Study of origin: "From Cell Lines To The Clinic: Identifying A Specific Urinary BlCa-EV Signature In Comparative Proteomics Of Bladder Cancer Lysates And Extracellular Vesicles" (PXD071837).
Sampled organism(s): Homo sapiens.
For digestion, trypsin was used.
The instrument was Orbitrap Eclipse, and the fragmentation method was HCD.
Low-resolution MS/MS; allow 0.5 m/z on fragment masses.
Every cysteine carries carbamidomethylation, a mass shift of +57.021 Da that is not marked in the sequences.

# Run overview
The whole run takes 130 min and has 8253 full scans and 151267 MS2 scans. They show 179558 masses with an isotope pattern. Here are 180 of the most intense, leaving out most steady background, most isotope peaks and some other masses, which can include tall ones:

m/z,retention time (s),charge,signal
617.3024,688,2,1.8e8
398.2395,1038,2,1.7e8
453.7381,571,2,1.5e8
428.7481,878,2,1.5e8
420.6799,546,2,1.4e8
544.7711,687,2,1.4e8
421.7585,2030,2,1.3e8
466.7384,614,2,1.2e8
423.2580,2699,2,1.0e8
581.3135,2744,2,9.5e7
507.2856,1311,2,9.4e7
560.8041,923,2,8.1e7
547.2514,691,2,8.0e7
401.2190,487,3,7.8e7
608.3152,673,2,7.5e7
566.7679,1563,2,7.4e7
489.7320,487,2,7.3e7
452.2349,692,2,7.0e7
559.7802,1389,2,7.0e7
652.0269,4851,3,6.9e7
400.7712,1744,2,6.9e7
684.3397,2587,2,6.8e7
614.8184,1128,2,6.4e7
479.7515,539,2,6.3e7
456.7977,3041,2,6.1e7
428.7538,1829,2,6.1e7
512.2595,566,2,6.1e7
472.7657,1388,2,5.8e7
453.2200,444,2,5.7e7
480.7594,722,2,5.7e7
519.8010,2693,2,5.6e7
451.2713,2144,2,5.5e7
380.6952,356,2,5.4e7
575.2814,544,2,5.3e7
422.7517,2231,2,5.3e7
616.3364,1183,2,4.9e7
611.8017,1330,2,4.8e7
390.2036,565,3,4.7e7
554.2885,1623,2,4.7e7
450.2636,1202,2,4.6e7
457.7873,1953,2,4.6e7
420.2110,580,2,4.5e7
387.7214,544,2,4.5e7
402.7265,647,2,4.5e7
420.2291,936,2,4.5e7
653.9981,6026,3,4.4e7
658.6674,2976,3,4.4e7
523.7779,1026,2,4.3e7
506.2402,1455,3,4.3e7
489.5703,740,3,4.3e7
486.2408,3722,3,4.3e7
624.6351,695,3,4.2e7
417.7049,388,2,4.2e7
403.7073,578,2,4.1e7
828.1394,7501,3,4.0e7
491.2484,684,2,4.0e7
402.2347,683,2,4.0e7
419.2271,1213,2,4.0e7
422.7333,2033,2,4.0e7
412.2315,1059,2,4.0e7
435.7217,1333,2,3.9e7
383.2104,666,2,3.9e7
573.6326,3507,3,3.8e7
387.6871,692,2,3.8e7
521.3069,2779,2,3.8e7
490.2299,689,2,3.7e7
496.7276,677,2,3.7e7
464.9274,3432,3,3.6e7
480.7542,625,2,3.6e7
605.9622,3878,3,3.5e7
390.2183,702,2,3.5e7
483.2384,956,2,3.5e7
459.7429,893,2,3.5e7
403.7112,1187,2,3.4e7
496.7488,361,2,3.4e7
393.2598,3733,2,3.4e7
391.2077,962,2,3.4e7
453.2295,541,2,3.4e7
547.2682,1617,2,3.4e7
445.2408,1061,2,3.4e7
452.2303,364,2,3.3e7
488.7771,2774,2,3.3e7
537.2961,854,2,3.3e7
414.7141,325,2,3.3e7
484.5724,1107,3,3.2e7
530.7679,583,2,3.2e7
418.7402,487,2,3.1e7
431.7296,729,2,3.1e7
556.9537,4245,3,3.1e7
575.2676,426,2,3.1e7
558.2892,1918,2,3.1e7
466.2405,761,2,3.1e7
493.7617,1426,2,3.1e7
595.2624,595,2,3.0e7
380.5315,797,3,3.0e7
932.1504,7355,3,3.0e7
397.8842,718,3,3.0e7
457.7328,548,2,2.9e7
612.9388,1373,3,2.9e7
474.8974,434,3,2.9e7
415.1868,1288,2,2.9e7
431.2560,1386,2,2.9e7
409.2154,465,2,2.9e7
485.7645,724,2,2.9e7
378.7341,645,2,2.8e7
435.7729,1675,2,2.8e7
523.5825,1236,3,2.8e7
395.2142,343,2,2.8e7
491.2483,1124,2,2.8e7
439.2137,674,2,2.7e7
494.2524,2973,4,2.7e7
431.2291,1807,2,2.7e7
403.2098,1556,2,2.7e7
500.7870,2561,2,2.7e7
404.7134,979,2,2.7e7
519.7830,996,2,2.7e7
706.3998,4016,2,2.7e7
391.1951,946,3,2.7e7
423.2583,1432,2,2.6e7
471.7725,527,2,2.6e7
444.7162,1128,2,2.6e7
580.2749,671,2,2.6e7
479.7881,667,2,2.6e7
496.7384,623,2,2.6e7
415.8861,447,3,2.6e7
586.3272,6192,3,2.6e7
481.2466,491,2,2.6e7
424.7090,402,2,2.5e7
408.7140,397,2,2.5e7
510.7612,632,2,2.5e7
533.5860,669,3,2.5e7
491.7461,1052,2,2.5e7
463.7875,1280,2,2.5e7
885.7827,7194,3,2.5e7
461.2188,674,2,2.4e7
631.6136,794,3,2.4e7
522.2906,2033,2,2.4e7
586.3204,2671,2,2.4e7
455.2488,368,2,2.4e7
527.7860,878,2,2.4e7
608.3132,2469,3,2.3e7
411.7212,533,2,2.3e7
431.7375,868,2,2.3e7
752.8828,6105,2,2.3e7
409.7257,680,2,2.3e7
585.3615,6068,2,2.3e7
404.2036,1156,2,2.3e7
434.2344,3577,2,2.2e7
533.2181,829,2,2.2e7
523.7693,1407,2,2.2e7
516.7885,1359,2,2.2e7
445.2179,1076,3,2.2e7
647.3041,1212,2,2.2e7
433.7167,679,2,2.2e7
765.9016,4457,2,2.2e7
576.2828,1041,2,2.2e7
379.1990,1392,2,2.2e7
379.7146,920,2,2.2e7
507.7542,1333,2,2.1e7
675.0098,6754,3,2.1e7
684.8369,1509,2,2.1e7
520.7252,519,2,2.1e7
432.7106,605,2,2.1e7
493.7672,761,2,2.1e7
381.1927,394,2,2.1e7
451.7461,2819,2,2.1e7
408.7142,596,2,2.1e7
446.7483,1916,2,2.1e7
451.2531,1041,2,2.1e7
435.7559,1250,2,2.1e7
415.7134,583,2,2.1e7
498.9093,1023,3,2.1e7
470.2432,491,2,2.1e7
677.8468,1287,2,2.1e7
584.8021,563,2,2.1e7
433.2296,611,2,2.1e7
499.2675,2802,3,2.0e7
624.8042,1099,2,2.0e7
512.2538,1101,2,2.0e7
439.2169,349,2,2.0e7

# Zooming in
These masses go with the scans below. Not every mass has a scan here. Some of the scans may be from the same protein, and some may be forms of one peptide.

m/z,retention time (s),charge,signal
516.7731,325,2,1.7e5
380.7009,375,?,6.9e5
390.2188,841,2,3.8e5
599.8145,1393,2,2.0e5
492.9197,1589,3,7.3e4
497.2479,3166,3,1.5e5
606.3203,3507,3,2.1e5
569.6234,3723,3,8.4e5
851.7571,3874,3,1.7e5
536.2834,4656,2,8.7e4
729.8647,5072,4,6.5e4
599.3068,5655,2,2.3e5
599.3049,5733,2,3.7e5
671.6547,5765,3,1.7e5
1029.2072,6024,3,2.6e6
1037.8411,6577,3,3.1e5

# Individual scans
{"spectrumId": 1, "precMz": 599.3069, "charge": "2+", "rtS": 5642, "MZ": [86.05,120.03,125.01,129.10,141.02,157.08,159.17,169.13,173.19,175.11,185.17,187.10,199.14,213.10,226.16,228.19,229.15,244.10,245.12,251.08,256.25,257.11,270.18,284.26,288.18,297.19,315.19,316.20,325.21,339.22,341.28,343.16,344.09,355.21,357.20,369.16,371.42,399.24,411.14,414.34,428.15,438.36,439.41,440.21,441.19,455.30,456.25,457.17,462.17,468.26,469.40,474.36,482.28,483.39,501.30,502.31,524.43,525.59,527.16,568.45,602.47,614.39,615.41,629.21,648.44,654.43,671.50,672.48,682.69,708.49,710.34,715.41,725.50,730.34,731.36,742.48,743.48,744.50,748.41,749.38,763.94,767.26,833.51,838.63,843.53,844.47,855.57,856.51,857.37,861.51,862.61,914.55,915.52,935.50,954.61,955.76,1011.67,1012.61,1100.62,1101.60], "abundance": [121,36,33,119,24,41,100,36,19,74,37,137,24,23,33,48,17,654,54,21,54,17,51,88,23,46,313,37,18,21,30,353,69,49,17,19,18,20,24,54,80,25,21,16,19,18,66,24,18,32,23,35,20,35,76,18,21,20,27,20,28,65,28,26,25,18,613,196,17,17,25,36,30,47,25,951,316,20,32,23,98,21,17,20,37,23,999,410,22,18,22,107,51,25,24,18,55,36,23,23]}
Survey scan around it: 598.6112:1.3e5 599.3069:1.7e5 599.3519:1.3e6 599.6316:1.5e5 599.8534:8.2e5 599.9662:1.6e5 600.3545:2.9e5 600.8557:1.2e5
Peak assignments: 86.05: L/I immonium, 226.16: b_2-H2O, 244.10: b_2, 270.18: y_2, 315.19: a_3, 341.28: y_3, 343.16: b_3, 438.36: b_4-H2O, 456.25: b_4, 457.17: b_4 isotope, 501.30: y_4, 502.31: y_4 isotope, 614.39: y_5, 615.41: y_5 isotope, 725.50: y_6-NH3, 742.48: y_6, 743.48: y_6 isotope, 855.57: y_7, 856.51: y_7 isotope, 954.61: y_8, 955.76: y_8 isotope
Peptide matches:
#1 DQVLKLCANH	0.99
Source protein: E3 SUMO-protein ligase RanBP2 (RANBP2, P49792) (or a close relative)

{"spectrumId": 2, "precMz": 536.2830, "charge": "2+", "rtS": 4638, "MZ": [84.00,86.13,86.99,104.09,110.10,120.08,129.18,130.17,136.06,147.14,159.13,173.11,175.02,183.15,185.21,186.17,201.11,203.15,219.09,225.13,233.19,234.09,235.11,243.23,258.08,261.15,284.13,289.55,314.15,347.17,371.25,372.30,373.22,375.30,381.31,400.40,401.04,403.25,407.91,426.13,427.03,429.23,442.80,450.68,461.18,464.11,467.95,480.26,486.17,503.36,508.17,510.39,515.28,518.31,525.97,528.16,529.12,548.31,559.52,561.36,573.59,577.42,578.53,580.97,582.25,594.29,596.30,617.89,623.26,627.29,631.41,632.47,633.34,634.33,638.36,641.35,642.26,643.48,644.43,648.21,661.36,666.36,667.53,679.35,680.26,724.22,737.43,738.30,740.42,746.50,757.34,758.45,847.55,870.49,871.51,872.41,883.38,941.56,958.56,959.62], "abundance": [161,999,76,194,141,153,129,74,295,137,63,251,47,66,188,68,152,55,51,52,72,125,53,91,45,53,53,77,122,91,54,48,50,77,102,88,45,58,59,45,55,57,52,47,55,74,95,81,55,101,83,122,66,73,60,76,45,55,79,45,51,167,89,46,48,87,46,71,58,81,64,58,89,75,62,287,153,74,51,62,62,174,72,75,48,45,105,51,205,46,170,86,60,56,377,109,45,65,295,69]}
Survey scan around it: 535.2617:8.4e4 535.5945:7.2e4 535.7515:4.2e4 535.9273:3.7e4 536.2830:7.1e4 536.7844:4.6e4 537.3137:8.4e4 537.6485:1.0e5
Peak assignments: 104.09: M immonium, 129.18: y_1-H2O, 136.06: Y immonium, 147.14: y_1, 173.11: a_2, 183.15: b_2-H2O, 201.11: b_2, 234.09: y_2, 314.15: b_3-H2O, 347.17: y_3, 403.25: a_4, 510.39: y_4, 641.35: y_5, 642.26: y_5 isotope, 740.42: y_6, 871.51: y_7, 872.41: y_7 isotope, 958.56: y_8, 959.62: y_8 isotope
Peptide matches:
#1 LSMVMYLSK	0.99
Source protein: [F-actin]-monooxygenase MICAL2 (MICAL2, O94851)

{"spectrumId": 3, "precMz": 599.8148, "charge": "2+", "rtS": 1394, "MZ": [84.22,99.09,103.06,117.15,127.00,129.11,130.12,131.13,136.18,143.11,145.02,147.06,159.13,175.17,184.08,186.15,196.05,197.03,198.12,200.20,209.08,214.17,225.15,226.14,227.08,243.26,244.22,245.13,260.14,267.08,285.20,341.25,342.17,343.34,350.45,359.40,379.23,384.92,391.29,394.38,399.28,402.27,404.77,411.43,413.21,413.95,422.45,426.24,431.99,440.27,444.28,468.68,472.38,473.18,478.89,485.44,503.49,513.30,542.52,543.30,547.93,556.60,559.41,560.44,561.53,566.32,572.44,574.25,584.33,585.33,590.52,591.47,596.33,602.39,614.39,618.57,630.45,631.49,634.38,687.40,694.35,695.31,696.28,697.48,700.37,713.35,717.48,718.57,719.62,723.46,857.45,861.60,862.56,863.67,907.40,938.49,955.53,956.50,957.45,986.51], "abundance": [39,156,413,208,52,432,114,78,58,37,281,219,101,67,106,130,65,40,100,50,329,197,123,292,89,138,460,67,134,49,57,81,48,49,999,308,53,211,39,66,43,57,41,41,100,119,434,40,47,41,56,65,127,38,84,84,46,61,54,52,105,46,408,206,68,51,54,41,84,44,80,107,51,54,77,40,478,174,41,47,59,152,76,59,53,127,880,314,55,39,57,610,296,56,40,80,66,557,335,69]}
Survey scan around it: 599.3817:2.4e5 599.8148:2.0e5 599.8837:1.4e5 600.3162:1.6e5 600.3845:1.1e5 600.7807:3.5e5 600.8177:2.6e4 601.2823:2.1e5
Peak assignments: 129.11: y_1-H2O, 147.06: y_1, 159.13: W immonium, 225.15: b_2-H2O, 226.14: b_2-NH3 or y_2-H2O, 243.26: b_2, 244.22: y_2, 343.34: y_3, 444.28: y_4, 478.89: y_8++, 630.45: y_5, 631.49: y_5 isotope, 955.53: b_8, 956.50: y_8, 957.45: y_8 isotope
Peptide matches:
#1 NKPNDWTVPK	0.99
Source protein: D-glucuronyl C5-epimerase (GLCE, O94923)

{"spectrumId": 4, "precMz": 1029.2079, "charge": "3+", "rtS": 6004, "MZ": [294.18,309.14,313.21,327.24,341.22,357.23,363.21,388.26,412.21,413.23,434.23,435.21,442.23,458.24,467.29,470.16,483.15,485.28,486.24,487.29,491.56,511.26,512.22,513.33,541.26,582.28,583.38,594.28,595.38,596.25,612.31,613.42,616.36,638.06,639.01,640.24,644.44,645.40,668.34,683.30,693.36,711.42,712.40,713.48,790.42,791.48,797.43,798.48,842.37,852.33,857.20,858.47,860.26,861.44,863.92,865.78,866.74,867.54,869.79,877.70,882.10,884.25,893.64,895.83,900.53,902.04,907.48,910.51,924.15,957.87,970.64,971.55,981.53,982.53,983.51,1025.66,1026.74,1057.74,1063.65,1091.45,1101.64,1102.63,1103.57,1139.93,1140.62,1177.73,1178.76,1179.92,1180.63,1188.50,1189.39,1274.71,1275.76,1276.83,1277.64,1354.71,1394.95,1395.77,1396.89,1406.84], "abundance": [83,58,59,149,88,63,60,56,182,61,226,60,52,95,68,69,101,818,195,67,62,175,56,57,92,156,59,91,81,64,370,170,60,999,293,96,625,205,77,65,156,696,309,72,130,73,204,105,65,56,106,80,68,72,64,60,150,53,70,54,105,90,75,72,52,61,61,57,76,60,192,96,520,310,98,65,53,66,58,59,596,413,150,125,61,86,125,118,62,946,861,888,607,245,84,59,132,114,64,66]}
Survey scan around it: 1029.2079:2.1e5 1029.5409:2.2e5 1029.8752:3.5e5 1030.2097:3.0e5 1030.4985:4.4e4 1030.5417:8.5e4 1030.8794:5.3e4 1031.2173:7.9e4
Peak assignments: no ion series assigned
Peptide matches: unknown

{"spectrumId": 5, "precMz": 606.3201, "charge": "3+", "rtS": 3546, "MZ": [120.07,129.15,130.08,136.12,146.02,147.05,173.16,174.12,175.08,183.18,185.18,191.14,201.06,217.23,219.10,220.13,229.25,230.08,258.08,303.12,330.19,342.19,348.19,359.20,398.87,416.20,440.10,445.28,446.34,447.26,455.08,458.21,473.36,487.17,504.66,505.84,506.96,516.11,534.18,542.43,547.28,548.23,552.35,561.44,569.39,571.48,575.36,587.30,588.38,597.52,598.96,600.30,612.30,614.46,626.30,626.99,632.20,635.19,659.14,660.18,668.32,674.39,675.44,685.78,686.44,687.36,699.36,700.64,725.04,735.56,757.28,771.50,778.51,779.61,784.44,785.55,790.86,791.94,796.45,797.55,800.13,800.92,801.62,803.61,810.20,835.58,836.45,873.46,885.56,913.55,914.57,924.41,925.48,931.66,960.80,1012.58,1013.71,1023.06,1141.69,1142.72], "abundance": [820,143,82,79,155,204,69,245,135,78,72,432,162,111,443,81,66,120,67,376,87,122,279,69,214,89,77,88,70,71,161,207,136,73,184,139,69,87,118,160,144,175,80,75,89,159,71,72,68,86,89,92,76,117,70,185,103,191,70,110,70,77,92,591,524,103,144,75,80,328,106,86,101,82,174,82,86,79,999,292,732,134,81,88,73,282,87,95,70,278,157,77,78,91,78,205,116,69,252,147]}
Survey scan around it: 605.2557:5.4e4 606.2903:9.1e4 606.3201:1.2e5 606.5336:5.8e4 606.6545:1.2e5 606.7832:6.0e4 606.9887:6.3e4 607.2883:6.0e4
Peak assignments: 120.07: F immonium, 147.05: y_1, 191.14: a_2, 201.06: b_2-H2O, 219.10: b_2, 348.19: b_3, 447.26: b_4, 458.21: y_4, 548.23: b_5, 571.48: y_10++, 614.46: y_5, 626.30: y_11-H2O++, 668.32: y_6-NH3, 685.78: y_12++, 735.56: y_13++, 778.51: b_14++, 784.44: y_7, 785.55: y_7 isotope, 800.13: y_14++, 835.58: y_15++, 913.55: y_8, 914.57: y_8 isotope, 1012.58: y_9, 1013.71: y_9 isotope, 1141.69: y_10, 1142.72: y_10 isotope
Peptide matches:
#1 FAEVTQEVEVARPVDK	0.99
Source protein: Kinesin-like protein KIF23 (KIF23, Q02241)

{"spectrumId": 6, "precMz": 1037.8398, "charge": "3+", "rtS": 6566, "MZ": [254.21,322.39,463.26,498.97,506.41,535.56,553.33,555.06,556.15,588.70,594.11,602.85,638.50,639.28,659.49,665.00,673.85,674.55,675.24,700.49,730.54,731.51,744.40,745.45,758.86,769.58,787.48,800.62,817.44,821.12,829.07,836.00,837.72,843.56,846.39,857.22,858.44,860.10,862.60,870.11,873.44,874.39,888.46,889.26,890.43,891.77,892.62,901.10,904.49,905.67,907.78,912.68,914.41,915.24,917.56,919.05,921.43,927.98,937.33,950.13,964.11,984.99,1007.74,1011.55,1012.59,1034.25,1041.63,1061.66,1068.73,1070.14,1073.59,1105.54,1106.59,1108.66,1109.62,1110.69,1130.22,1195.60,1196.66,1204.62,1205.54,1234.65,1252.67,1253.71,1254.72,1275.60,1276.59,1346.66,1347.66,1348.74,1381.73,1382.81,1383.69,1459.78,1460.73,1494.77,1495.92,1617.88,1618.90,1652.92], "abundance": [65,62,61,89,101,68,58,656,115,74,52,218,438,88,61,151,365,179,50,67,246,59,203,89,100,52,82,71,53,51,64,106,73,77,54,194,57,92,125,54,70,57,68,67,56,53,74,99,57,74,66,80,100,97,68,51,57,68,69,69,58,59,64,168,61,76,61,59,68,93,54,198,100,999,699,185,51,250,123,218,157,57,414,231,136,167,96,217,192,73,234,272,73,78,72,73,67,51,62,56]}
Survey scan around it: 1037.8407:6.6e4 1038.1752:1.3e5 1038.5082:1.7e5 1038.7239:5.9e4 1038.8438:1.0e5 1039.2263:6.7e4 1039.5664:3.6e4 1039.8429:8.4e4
Peak assignments: 254.21: b_2-H2O, 506.41: y_9++, 555.06: y_10++, 602.85: b_11++, 638.50: b_12++, 673.85: b_13++, 700.49: b_6, 730.54: b_14++, 744.40: y_6, 745.45: y_6 isotope, 758.86: b_15++, 787.48: b_7, 846.39: a_8, 914.41: y_8, 919.05: y_18++, 1011.55: y_9, 1012.59: y_9 isotope, 1105.54: b_10, 1106.59: b_10 isotope, 1108.66: y_10, 1109.62: y_10 isotope, 1195.60: y_11, 1196.66: y_11 isotope, 1204.62: b_11, 1205.54: b_11 isotope, 1234.65: y_12-H2O, 1252.67: y_12, 1253.71: y_12 isotope, 1275.60: b_12, 1276.59: b_12 isotope, 1346.66: b_13, 1347.66: b_13 isotope, 1381.73: y_13, 1459.78: b_14, 1460.73: b_14 isotope, 1494.77: y_14, 1495.92: y_14 isotope, 1617.88: b_16, 1618.90: b_16 isotope, 1652.92: y_16
Peptide matches:
#1 RDTPTESSCAVAAIGTLEGSPPGISTSFFR	0.99
Source protein: a variant or close relative of [F-actin]-monooxygenase MICAL2 (MICAL2, O94851)

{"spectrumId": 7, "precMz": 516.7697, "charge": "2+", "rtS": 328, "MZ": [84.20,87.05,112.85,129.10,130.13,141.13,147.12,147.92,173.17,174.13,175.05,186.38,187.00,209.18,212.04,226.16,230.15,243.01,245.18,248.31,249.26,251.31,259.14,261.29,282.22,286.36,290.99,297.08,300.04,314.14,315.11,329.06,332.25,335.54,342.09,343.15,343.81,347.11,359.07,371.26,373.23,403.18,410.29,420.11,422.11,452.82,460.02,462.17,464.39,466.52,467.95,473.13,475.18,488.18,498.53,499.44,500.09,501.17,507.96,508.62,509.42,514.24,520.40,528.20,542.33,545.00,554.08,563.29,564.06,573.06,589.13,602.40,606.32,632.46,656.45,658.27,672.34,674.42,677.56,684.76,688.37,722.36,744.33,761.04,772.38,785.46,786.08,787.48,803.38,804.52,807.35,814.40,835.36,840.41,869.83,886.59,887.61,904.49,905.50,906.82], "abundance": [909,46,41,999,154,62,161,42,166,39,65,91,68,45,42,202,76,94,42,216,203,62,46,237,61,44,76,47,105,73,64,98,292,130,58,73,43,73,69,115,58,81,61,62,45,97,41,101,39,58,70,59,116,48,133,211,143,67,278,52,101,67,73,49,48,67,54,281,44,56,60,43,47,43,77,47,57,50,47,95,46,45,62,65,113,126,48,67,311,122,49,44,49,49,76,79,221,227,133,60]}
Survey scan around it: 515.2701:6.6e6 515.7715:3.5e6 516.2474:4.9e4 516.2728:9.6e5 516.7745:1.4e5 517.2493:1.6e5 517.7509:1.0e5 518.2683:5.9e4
Peak assignments: 129.10: y_1-H2O, 147.12: y_1, 230.15: b_2, 261.29: y_2, 332.25: y_3, 403.18: y_4, 452.82: y_9++, 488.18: b_4, 507.96: p-H2O++, 542.33: b_5-NH3, 656.45: y_7-H2O, 674.42: y_7, 772.38: b_8, 803.38: y_8, 804.52: y_8 isotope, 904.49: y_9, 905.50: y_9 isotope
Peptide matches:
#1 KTEEAAAANK	0.99
Source protein: Chromosome-associated kinesin KIF4A (KIF4A, O95239) (or a close relative)

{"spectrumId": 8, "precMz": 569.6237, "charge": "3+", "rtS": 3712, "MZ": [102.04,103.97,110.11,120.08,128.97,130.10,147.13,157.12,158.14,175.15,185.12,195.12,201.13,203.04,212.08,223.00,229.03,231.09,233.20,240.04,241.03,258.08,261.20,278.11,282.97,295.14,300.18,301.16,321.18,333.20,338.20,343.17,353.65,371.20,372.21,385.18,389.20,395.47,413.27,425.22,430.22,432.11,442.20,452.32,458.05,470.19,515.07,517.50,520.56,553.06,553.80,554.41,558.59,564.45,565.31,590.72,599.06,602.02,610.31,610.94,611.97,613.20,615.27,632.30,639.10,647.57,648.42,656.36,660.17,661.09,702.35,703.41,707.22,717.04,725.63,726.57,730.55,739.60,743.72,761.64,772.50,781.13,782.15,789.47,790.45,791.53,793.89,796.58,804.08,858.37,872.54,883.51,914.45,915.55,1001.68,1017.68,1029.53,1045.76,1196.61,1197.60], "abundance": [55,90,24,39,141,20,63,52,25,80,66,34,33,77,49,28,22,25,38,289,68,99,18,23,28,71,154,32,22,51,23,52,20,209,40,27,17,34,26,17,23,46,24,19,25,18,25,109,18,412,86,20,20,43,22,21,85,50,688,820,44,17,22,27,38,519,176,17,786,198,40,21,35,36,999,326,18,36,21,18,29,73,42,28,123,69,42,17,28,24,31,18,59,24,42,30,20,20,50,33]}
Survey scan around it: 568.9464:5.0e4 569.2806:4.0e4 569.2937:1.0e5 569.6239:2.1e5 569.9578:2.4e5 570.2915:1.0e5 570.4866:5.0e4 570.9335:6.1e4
Peak assignments: 110.11: H immonium, 175.15: y_1, 185.12: b_2, 300.18: b_3, 338.20: y_2, 413.27: b_4, 599.06: y_11++, 647.57: y_12++, 702.35: y_6, 703.41: y_6 isotope, 914.45: y_8, 915.55: y_8 isotope, 1029.53: y_9
Peptide matches:
#1 IADLPPAN[Deamidated]PDHIGGYR	0.90
#2 IADLPPANPDHIGGYR as its M+1 isotope	0.05
Source protein: Electrogenic aspartate/glutamate antiporter SLC25A12, mitochondrial (SLC25A12, O75746)

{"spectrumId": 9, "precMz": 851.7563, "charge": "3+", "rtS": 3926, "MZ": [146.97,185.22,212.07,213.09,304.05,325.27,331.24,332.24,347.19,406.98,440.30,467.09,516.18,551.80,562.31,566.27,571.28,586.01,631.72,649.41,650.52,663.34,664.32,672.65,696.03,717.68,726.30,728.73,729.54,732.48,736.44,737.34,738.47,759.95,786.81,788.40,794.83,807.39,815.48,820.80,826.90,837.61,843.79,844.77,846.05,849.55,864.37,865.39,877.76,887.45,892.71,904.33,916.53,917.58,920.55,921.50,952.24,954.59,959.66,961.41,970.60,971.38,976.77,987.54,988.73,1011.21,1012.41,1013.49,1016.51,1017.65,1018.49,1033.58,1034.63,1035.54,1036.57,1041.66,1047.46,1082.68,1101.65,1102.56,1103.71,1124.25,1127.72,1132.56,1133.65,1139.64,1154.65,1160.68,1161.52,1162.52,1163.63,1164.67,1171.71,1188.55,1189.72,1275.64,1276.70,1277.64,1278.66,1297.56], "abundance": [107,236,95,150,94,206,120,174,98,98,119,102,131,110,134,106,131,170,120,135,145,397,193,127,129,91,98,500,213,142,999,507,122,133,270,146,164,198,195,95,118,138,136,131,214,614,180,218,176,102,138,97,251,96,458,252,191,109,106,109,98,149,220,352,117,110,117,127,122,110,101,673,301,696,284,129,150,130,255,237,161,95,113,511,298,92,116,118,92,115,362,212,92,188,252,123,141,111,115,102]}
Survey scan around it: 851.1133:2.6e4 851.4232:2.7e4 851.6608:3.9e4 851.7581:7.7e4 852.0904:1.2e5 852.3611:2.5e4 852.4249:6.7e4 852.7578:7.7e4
Peak assignments: 185.22: a_2, 332.24: a_3, 347.19: y_3, 551.80: b_10++, 562.31: y_5, 649.41: y_6, 696.03: b_13++, 736.44: y_7, 737.34: y_7 isotope, 759.95: b_14++, 815.48: b_7, 846.05: p-H2O+++, 849.55: y_8, 916.53: b_8, 917.58: b_8 isotope, 920.55: y_9, 921.50: y_9 isotope, 987.54: b_9, 988.73: b_9 isotope, 1035.54: y_10, 1036.57: y_10 isotope, 1163.63: y_11, 1164.67: y_11 isotope, 1276.70: b_12
Peptide matches:
#1 VLFRPSDTAN[Deamidated]SSNQDALSSNTSLK	0.90
Source protein: ER membrane protein complex subunit 5 (MMGT1, Q8N4V1)

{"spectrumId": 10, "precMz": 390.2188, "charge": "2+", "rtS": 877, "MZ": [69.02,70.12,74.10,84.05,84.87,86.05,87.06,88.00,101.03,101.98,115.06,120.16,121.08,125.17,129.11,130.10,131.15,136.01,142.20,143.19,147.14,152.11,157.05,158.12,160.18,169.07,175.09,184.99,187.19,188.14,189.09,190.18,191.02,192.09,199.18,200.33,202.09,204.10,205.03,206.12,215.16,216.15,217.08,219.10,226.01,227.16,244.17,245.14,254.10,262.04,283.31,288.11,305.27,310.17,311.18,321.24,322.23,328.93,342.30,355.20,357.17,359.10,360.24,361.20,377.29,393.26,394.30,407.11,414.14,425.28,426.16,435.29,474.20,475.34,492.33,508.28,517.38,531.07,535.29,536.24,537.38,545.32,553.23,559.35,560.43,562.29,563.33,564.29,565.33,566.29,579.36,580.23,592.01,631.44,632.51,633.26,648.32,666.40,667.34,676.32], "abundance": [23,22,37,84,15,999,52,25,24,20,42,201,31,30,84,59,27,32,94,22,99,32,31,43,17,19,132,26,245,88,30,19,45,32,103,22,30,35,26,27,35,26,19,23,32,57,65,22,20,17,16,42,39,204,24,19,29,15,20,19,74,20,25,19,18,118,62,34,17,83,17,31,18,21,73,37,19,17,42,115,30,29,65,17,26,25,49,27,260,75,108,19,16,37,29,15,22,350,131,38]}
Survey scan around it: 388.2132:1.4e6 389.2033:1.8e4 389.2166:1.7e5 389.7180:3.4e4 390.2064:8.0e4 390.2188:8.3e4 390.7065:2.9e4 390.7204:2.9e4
Peak assignments: 120.16: F immonium, 129.11: y_1-H2O, 147.14: y_1, 227.16: y_2-NH3, 244.17: y_2, 288.11: b_3, 435.29: b_4, 492.33: y_4, 536.24: b_5, 537.38: b_5 isotope, 562.29: y_5-NH3, 579.36: y_5, 580.23: y_5 isotope, 648.32: y_6-H2O, 666.40: y_6, 667.34: y_6 isotope
Peptide matches:
#1 ISSFTPK	0.98
Source protein: Regulating synaptic membrane exocytosis protein 1 (RIMS1, Q86UR5)

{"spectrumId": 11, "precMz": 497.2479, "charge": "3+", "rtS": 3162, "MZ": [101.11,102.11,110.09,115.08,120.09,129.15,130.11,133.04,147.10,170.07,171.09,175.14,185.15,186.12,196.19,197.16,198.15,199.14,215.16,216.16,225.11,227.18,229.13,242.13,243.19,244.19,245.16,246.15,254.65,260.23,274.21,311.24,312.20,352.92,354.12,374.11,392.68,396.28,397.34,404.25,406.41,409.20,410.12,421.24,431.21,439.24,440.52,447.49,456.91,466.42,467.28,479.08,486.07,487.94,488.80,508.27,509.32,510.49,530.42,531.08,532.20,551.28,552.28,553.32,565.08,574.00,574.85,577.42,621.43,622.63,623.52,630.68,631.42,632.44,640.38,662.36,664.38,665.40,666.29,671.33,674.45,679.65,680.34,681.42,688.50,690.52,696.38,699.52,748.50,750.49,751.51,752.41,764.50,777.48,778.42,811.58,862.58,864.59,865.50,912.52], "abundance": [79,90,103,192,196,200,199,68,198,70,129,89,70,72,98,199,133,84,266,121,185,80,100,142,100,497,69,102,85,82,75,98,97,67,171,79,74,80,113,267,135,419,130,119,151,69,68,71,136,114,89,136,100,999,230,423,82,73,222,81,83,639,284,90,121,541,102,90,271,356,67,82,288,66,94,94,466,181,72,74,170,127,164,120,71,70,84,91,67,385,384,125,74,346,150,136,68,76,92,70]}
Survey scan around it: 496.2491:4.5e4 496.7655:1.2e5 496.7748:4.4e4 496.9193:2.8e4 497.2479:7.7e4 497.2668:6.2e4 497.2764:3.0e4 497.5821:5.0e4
Peak assignments: 110.09: H immonium, 115.08: b_2, 120.09: F immonium, 129.15: y_1-H2O, 147.10: y_1, 229.13: b_3, 260.23: y_2, 406.41: y_7++, 431.21: b_5, 456.91: y_8++, 530.42: y_9++, 574.00: y_10++, 631.42: y_11++, 674.45: y_6, 688.50: y_12++, 811.58: y_7, 912.52: y_8
Peptide matches:
#1 GGNN[Deamidated]SFTHEALTLK	0.90
#2 GGN[Deamidated]NSFTHEALTLK	0.05
Source protein: Signal recognition particle receptor subunit alpha (SRPRA, P08240)

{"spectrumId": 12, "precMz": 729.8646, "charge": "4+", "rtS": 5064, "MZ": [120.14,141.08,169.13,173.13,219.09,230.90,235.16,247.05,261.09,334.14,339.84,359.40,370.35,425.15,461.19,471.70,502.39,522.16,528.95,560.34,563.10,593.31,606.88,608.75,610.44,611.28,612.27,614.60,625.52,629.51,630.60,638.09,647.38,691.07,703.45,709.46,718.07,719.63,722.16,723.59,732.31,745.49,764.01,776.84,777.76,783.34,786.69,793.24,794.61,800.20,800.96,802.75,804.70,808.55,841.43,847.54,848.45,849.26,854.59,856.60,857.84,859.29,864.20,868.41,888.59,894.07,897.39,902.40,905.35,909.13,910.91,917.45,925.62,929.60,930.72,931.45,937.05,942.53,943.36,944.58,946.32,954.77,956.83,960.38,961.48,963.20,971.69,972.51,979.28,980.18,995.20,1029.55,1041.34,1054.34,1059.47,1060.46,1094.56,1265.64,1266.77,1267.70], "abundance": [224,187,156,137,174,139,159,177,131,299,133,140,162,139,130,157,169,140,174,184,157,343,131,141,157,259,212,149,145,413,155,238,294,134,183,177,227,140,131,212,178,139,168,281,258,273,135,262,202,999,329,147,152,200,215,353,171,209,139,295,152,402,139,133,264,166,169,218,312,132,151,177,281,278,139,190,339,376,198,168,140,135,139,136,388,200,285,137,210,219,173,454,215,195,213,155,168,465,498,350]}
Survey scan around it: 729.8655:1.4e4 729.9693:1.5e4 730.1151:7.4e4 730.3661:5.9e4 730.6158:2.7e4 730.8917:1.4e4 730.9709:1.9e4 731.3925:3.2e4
Peak assignments: 141.08: a_2, 169.13: b_2, 370.35: b_4, 461.19: y_4, 560.34: y_5, 611.28: b_6-H2O, 629.51: b_17+++ or b_6, 647.38: y_6, 776.84: b_14++, 800.20: y_15++, 841.43: b_8-H2O, 847.54: y_8, 848.45: y_8 isotope, 859.29: b_8, 864.20: y_16++, 929.60: y_17++, 942.53: b_9-H2O or y_9-H2O, 960.38: b_9 or y_9, 979.28: y_18++ or b_18++, 1029.55: y_19++, 1059.47: b_10, 1060.46: b_10 isotope, 1265.64: y_12
Peptide matches:
#1 PASNMQTETVMQPHVPHAITVSVANEK	0.99
Source protein: Kinesin-like protein KIF23 (KIF23, Q02241)

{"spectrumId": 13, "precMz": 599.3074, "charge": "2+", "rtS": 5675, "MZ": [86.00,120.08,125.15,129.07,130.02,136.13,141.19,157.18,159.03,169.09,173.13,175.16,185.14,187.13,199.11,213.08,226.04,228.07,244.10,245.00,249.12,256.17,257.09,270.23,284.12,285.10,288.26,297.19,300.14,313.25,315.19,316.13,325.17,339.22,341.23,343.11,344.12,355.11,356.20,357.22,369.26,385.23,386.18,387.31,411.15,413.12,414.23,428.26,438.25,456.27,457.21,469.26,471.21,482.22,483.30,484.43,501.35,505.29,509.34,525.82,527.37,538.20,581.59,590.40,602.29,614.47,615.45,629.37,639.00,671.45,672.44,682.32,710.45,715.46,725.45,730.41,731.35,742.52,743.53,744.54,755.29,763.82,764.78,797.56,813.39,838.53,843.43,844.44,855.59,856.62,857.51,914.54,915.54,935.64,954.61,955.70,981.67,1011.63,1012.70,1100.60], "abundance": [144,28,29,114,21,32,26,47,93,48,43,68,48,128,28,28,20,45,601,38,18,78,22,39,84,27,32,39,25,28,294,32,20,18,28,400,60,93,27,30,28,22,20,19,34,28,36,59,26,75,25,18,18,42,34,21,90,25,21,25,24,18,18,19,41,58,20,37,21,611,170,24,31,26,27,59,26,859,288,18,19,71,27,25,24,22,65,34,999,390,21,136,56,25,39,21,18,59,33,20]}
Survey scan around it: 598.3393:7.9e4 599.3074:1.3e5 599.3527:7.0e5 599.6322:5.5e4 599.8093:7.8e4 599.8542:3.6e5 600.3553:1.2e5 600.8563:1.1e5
The same precursor as scan 1. The peaks in common include that scan's b_4, y_2, y_3, y_4, y_5, y_6, y_7 and y_8.
Peak assignments: 86.00: L/I immonium, 244.10: b_2, 270.23: y_2, 315.19: a_3, 325.17: b_3-H2O, 341.23: y_3, 343.11: b_3, 438.25: b_4-H2O, 456.27: b_4, 457.21: b_4 isotope, 501.35: y_4, 614.47: y_5, 615.45: y_5 isotope, 725.45: y_6-NH3, 742.52: y_6, 743.53: y_6 isotope, 838.53: y_7-NH3, 855.59: y_7, 856.62: y_7 isotope, 954.61: y_8, 955.70: y_8 isotope
Peptide matches:
#1 DQVLKLCANH	0.99
Source protein: E3 SUMO-protein ligase RanBP2 (RANBP2, P49792) (or a close relative)

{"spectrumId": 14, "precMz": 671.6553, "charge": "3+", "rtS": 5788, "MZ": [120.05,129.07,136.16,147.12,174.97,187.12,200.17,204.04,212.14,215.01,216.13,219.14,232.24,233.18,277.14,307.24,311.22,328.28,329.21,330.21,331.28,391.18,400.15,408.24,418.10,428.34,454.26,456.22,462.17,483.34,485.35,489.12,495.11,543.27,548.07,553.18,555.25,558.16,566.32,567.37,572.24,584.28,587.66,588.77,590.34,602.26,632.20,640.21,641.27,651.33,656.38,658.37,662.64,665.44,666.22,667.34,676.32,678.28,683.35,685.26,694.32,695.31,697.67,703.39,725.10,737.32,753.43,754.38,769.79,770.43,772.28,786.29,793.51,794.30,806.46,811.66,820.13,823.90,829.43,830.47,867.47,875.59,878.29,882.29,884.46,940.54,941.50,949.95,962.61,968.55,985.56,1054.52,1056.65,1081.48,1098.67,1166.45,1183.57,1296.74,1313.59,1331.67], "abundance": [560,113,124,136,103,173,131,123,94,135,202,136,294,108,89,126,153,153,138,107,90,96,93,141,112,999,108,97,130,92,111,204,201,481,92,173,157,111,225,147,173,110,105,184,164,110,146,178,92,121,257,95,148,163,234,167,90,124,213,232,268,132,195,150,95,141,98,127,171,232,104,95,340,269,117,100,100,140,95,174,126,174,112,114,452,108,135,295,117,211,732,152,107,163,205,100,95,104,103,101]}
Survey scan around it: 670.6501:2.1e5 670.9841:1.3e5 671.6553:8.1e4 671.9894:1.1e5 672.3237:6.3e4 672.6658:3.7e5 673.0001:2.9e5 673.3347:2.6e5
Peak assignments: 120.05: F immonium, 129.07: y_1-H2O, 147.12: y_1, 200.17: b_2, 307.24: y_2, 328.28: b_3, 391.18: y_3-NH3, 408.24: y_3, 456.22: b_5, 495.11: y_4, 566.32: y_5, 584.28: b_6, 676.32: y_6-H2O, 683.35: b_7, 694.32: y_6, 695.31: y_6 isotope, 793.51: y_7, 830.47: b_8, 940.54: y_8, 1054.52: y_9, 1183.57: y_10
Peptide matches:
#1 QAQAGQVFENFVQASTCK	0.99
Source protein: [F-actin]-monooxygenase MICAL2 (MICAL2, O94851)

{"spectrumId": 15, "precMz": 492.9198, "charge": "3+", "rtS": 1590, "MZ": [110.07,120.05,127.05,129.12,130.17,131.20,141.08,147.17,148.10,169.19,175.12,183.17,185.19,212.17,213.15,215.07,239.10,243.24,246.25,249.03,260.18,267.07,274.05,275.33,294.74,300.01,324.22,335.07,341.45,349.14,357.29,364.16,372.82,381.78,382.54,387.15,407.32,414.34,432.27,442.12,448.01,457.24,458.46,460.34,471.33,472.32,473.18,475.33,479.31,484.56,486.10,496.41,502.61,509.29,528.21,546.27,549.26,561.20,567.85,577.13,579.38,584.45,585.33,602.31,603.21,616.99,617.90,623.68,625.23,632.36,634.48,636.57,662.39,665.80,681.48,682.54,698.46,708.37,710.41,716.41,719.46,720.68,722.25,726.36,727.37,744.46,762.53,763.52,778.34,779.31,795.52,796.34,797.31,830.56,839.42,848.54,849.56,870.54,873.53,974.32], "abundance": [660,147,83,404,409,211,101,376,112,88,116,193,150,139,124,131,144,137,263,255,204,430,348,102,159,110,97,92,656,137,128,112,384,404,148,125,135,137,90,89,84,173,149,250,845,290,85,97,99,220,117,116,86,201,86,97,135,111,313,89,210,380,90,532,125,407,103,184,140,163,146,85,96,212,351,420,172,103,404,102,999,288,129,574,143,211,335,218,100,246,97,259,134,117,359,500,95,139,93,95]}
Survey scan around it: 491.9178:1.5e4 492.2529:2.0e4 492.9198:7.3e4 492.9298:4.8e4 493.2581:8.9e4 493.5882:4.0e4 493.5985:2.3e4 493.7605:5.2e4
Peak assignments: 110.07: H immonium, 129.12: y_1-H2O, 147.17: y_1, 243.24: y_2-NH3, 260.18: y_2, 341.45: y_7++, 357.29: y_3, 414.34: y_4, 471.33: y_5, 472.32: y_5 isotope, 584.45: y_6, 585.33: y_6 isotope, 625.23: b_5, 681.48: y_7, 795.52: y_9, 796.34: b_8, 797.31: b_8 isotope
Peptide matches:
#1 QHTEEGGGPLGGPLK	0.98
Source protein: tRNA dimethylallyltransferase (TRIT1, Q9H3H1)

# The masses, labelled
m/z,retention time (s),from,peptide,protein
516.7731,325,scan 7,KTEEAAAANK,KIF4A (or a close relative)
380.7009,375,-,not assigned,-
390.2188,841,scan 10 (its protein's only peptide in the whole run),ISSFTPK,RIMS1 (rests on one peptide)
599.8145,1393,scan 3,NKPNDWTVPK,GLCE
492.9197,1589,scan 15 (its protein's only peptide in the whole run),QHTEEGGGPLGGPLK,TRIT1 (rests on one peptide)
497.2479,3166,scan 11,GGNN[Deamidated]SFTHEALTLK (site uncertain),SRPRA
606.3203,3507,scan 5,FAEVTQEVEVARPVDK,KIF23
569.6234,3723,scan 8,IADLPPAN[Deamidated]PDHIGGYR,SLC25A12
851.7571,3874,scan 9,VLFRPSDTAN[Deamidated]SSNQDALSSNTSLK,MMGT1
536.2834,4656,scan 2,LSMVMYLSK,MICAL2
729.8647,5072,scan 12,PASNMQTETVMQPHVPHAITVSVANEK,KIF23
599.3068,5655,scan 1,DQVLKLCANH,RANBP2 (or a close relative)
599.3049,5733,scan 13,DQVLKLCANH,RANBP2 (or a close relative)
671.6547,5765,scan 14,QAQAGQVFENFVQASTCK,MICAL2
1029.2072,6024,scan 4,not assigned,-
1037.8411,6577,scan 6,RDTPTESSCAVAAIGTLEGSPPGISTSFFR,a variant or close relative of MICAL2

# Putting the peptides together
- Scans 2, 6 and 14: 3 peptides of [F-actin]-monooxygenase MICAL2 (MICAL2, O94851) or of its close relatives.
- Scans 5 and 12: 2 peptides of Kinesin-like protein KIF23 (KIF23, Q02241). These scans cover residues 429-444 and 824-850 of its 960 residues.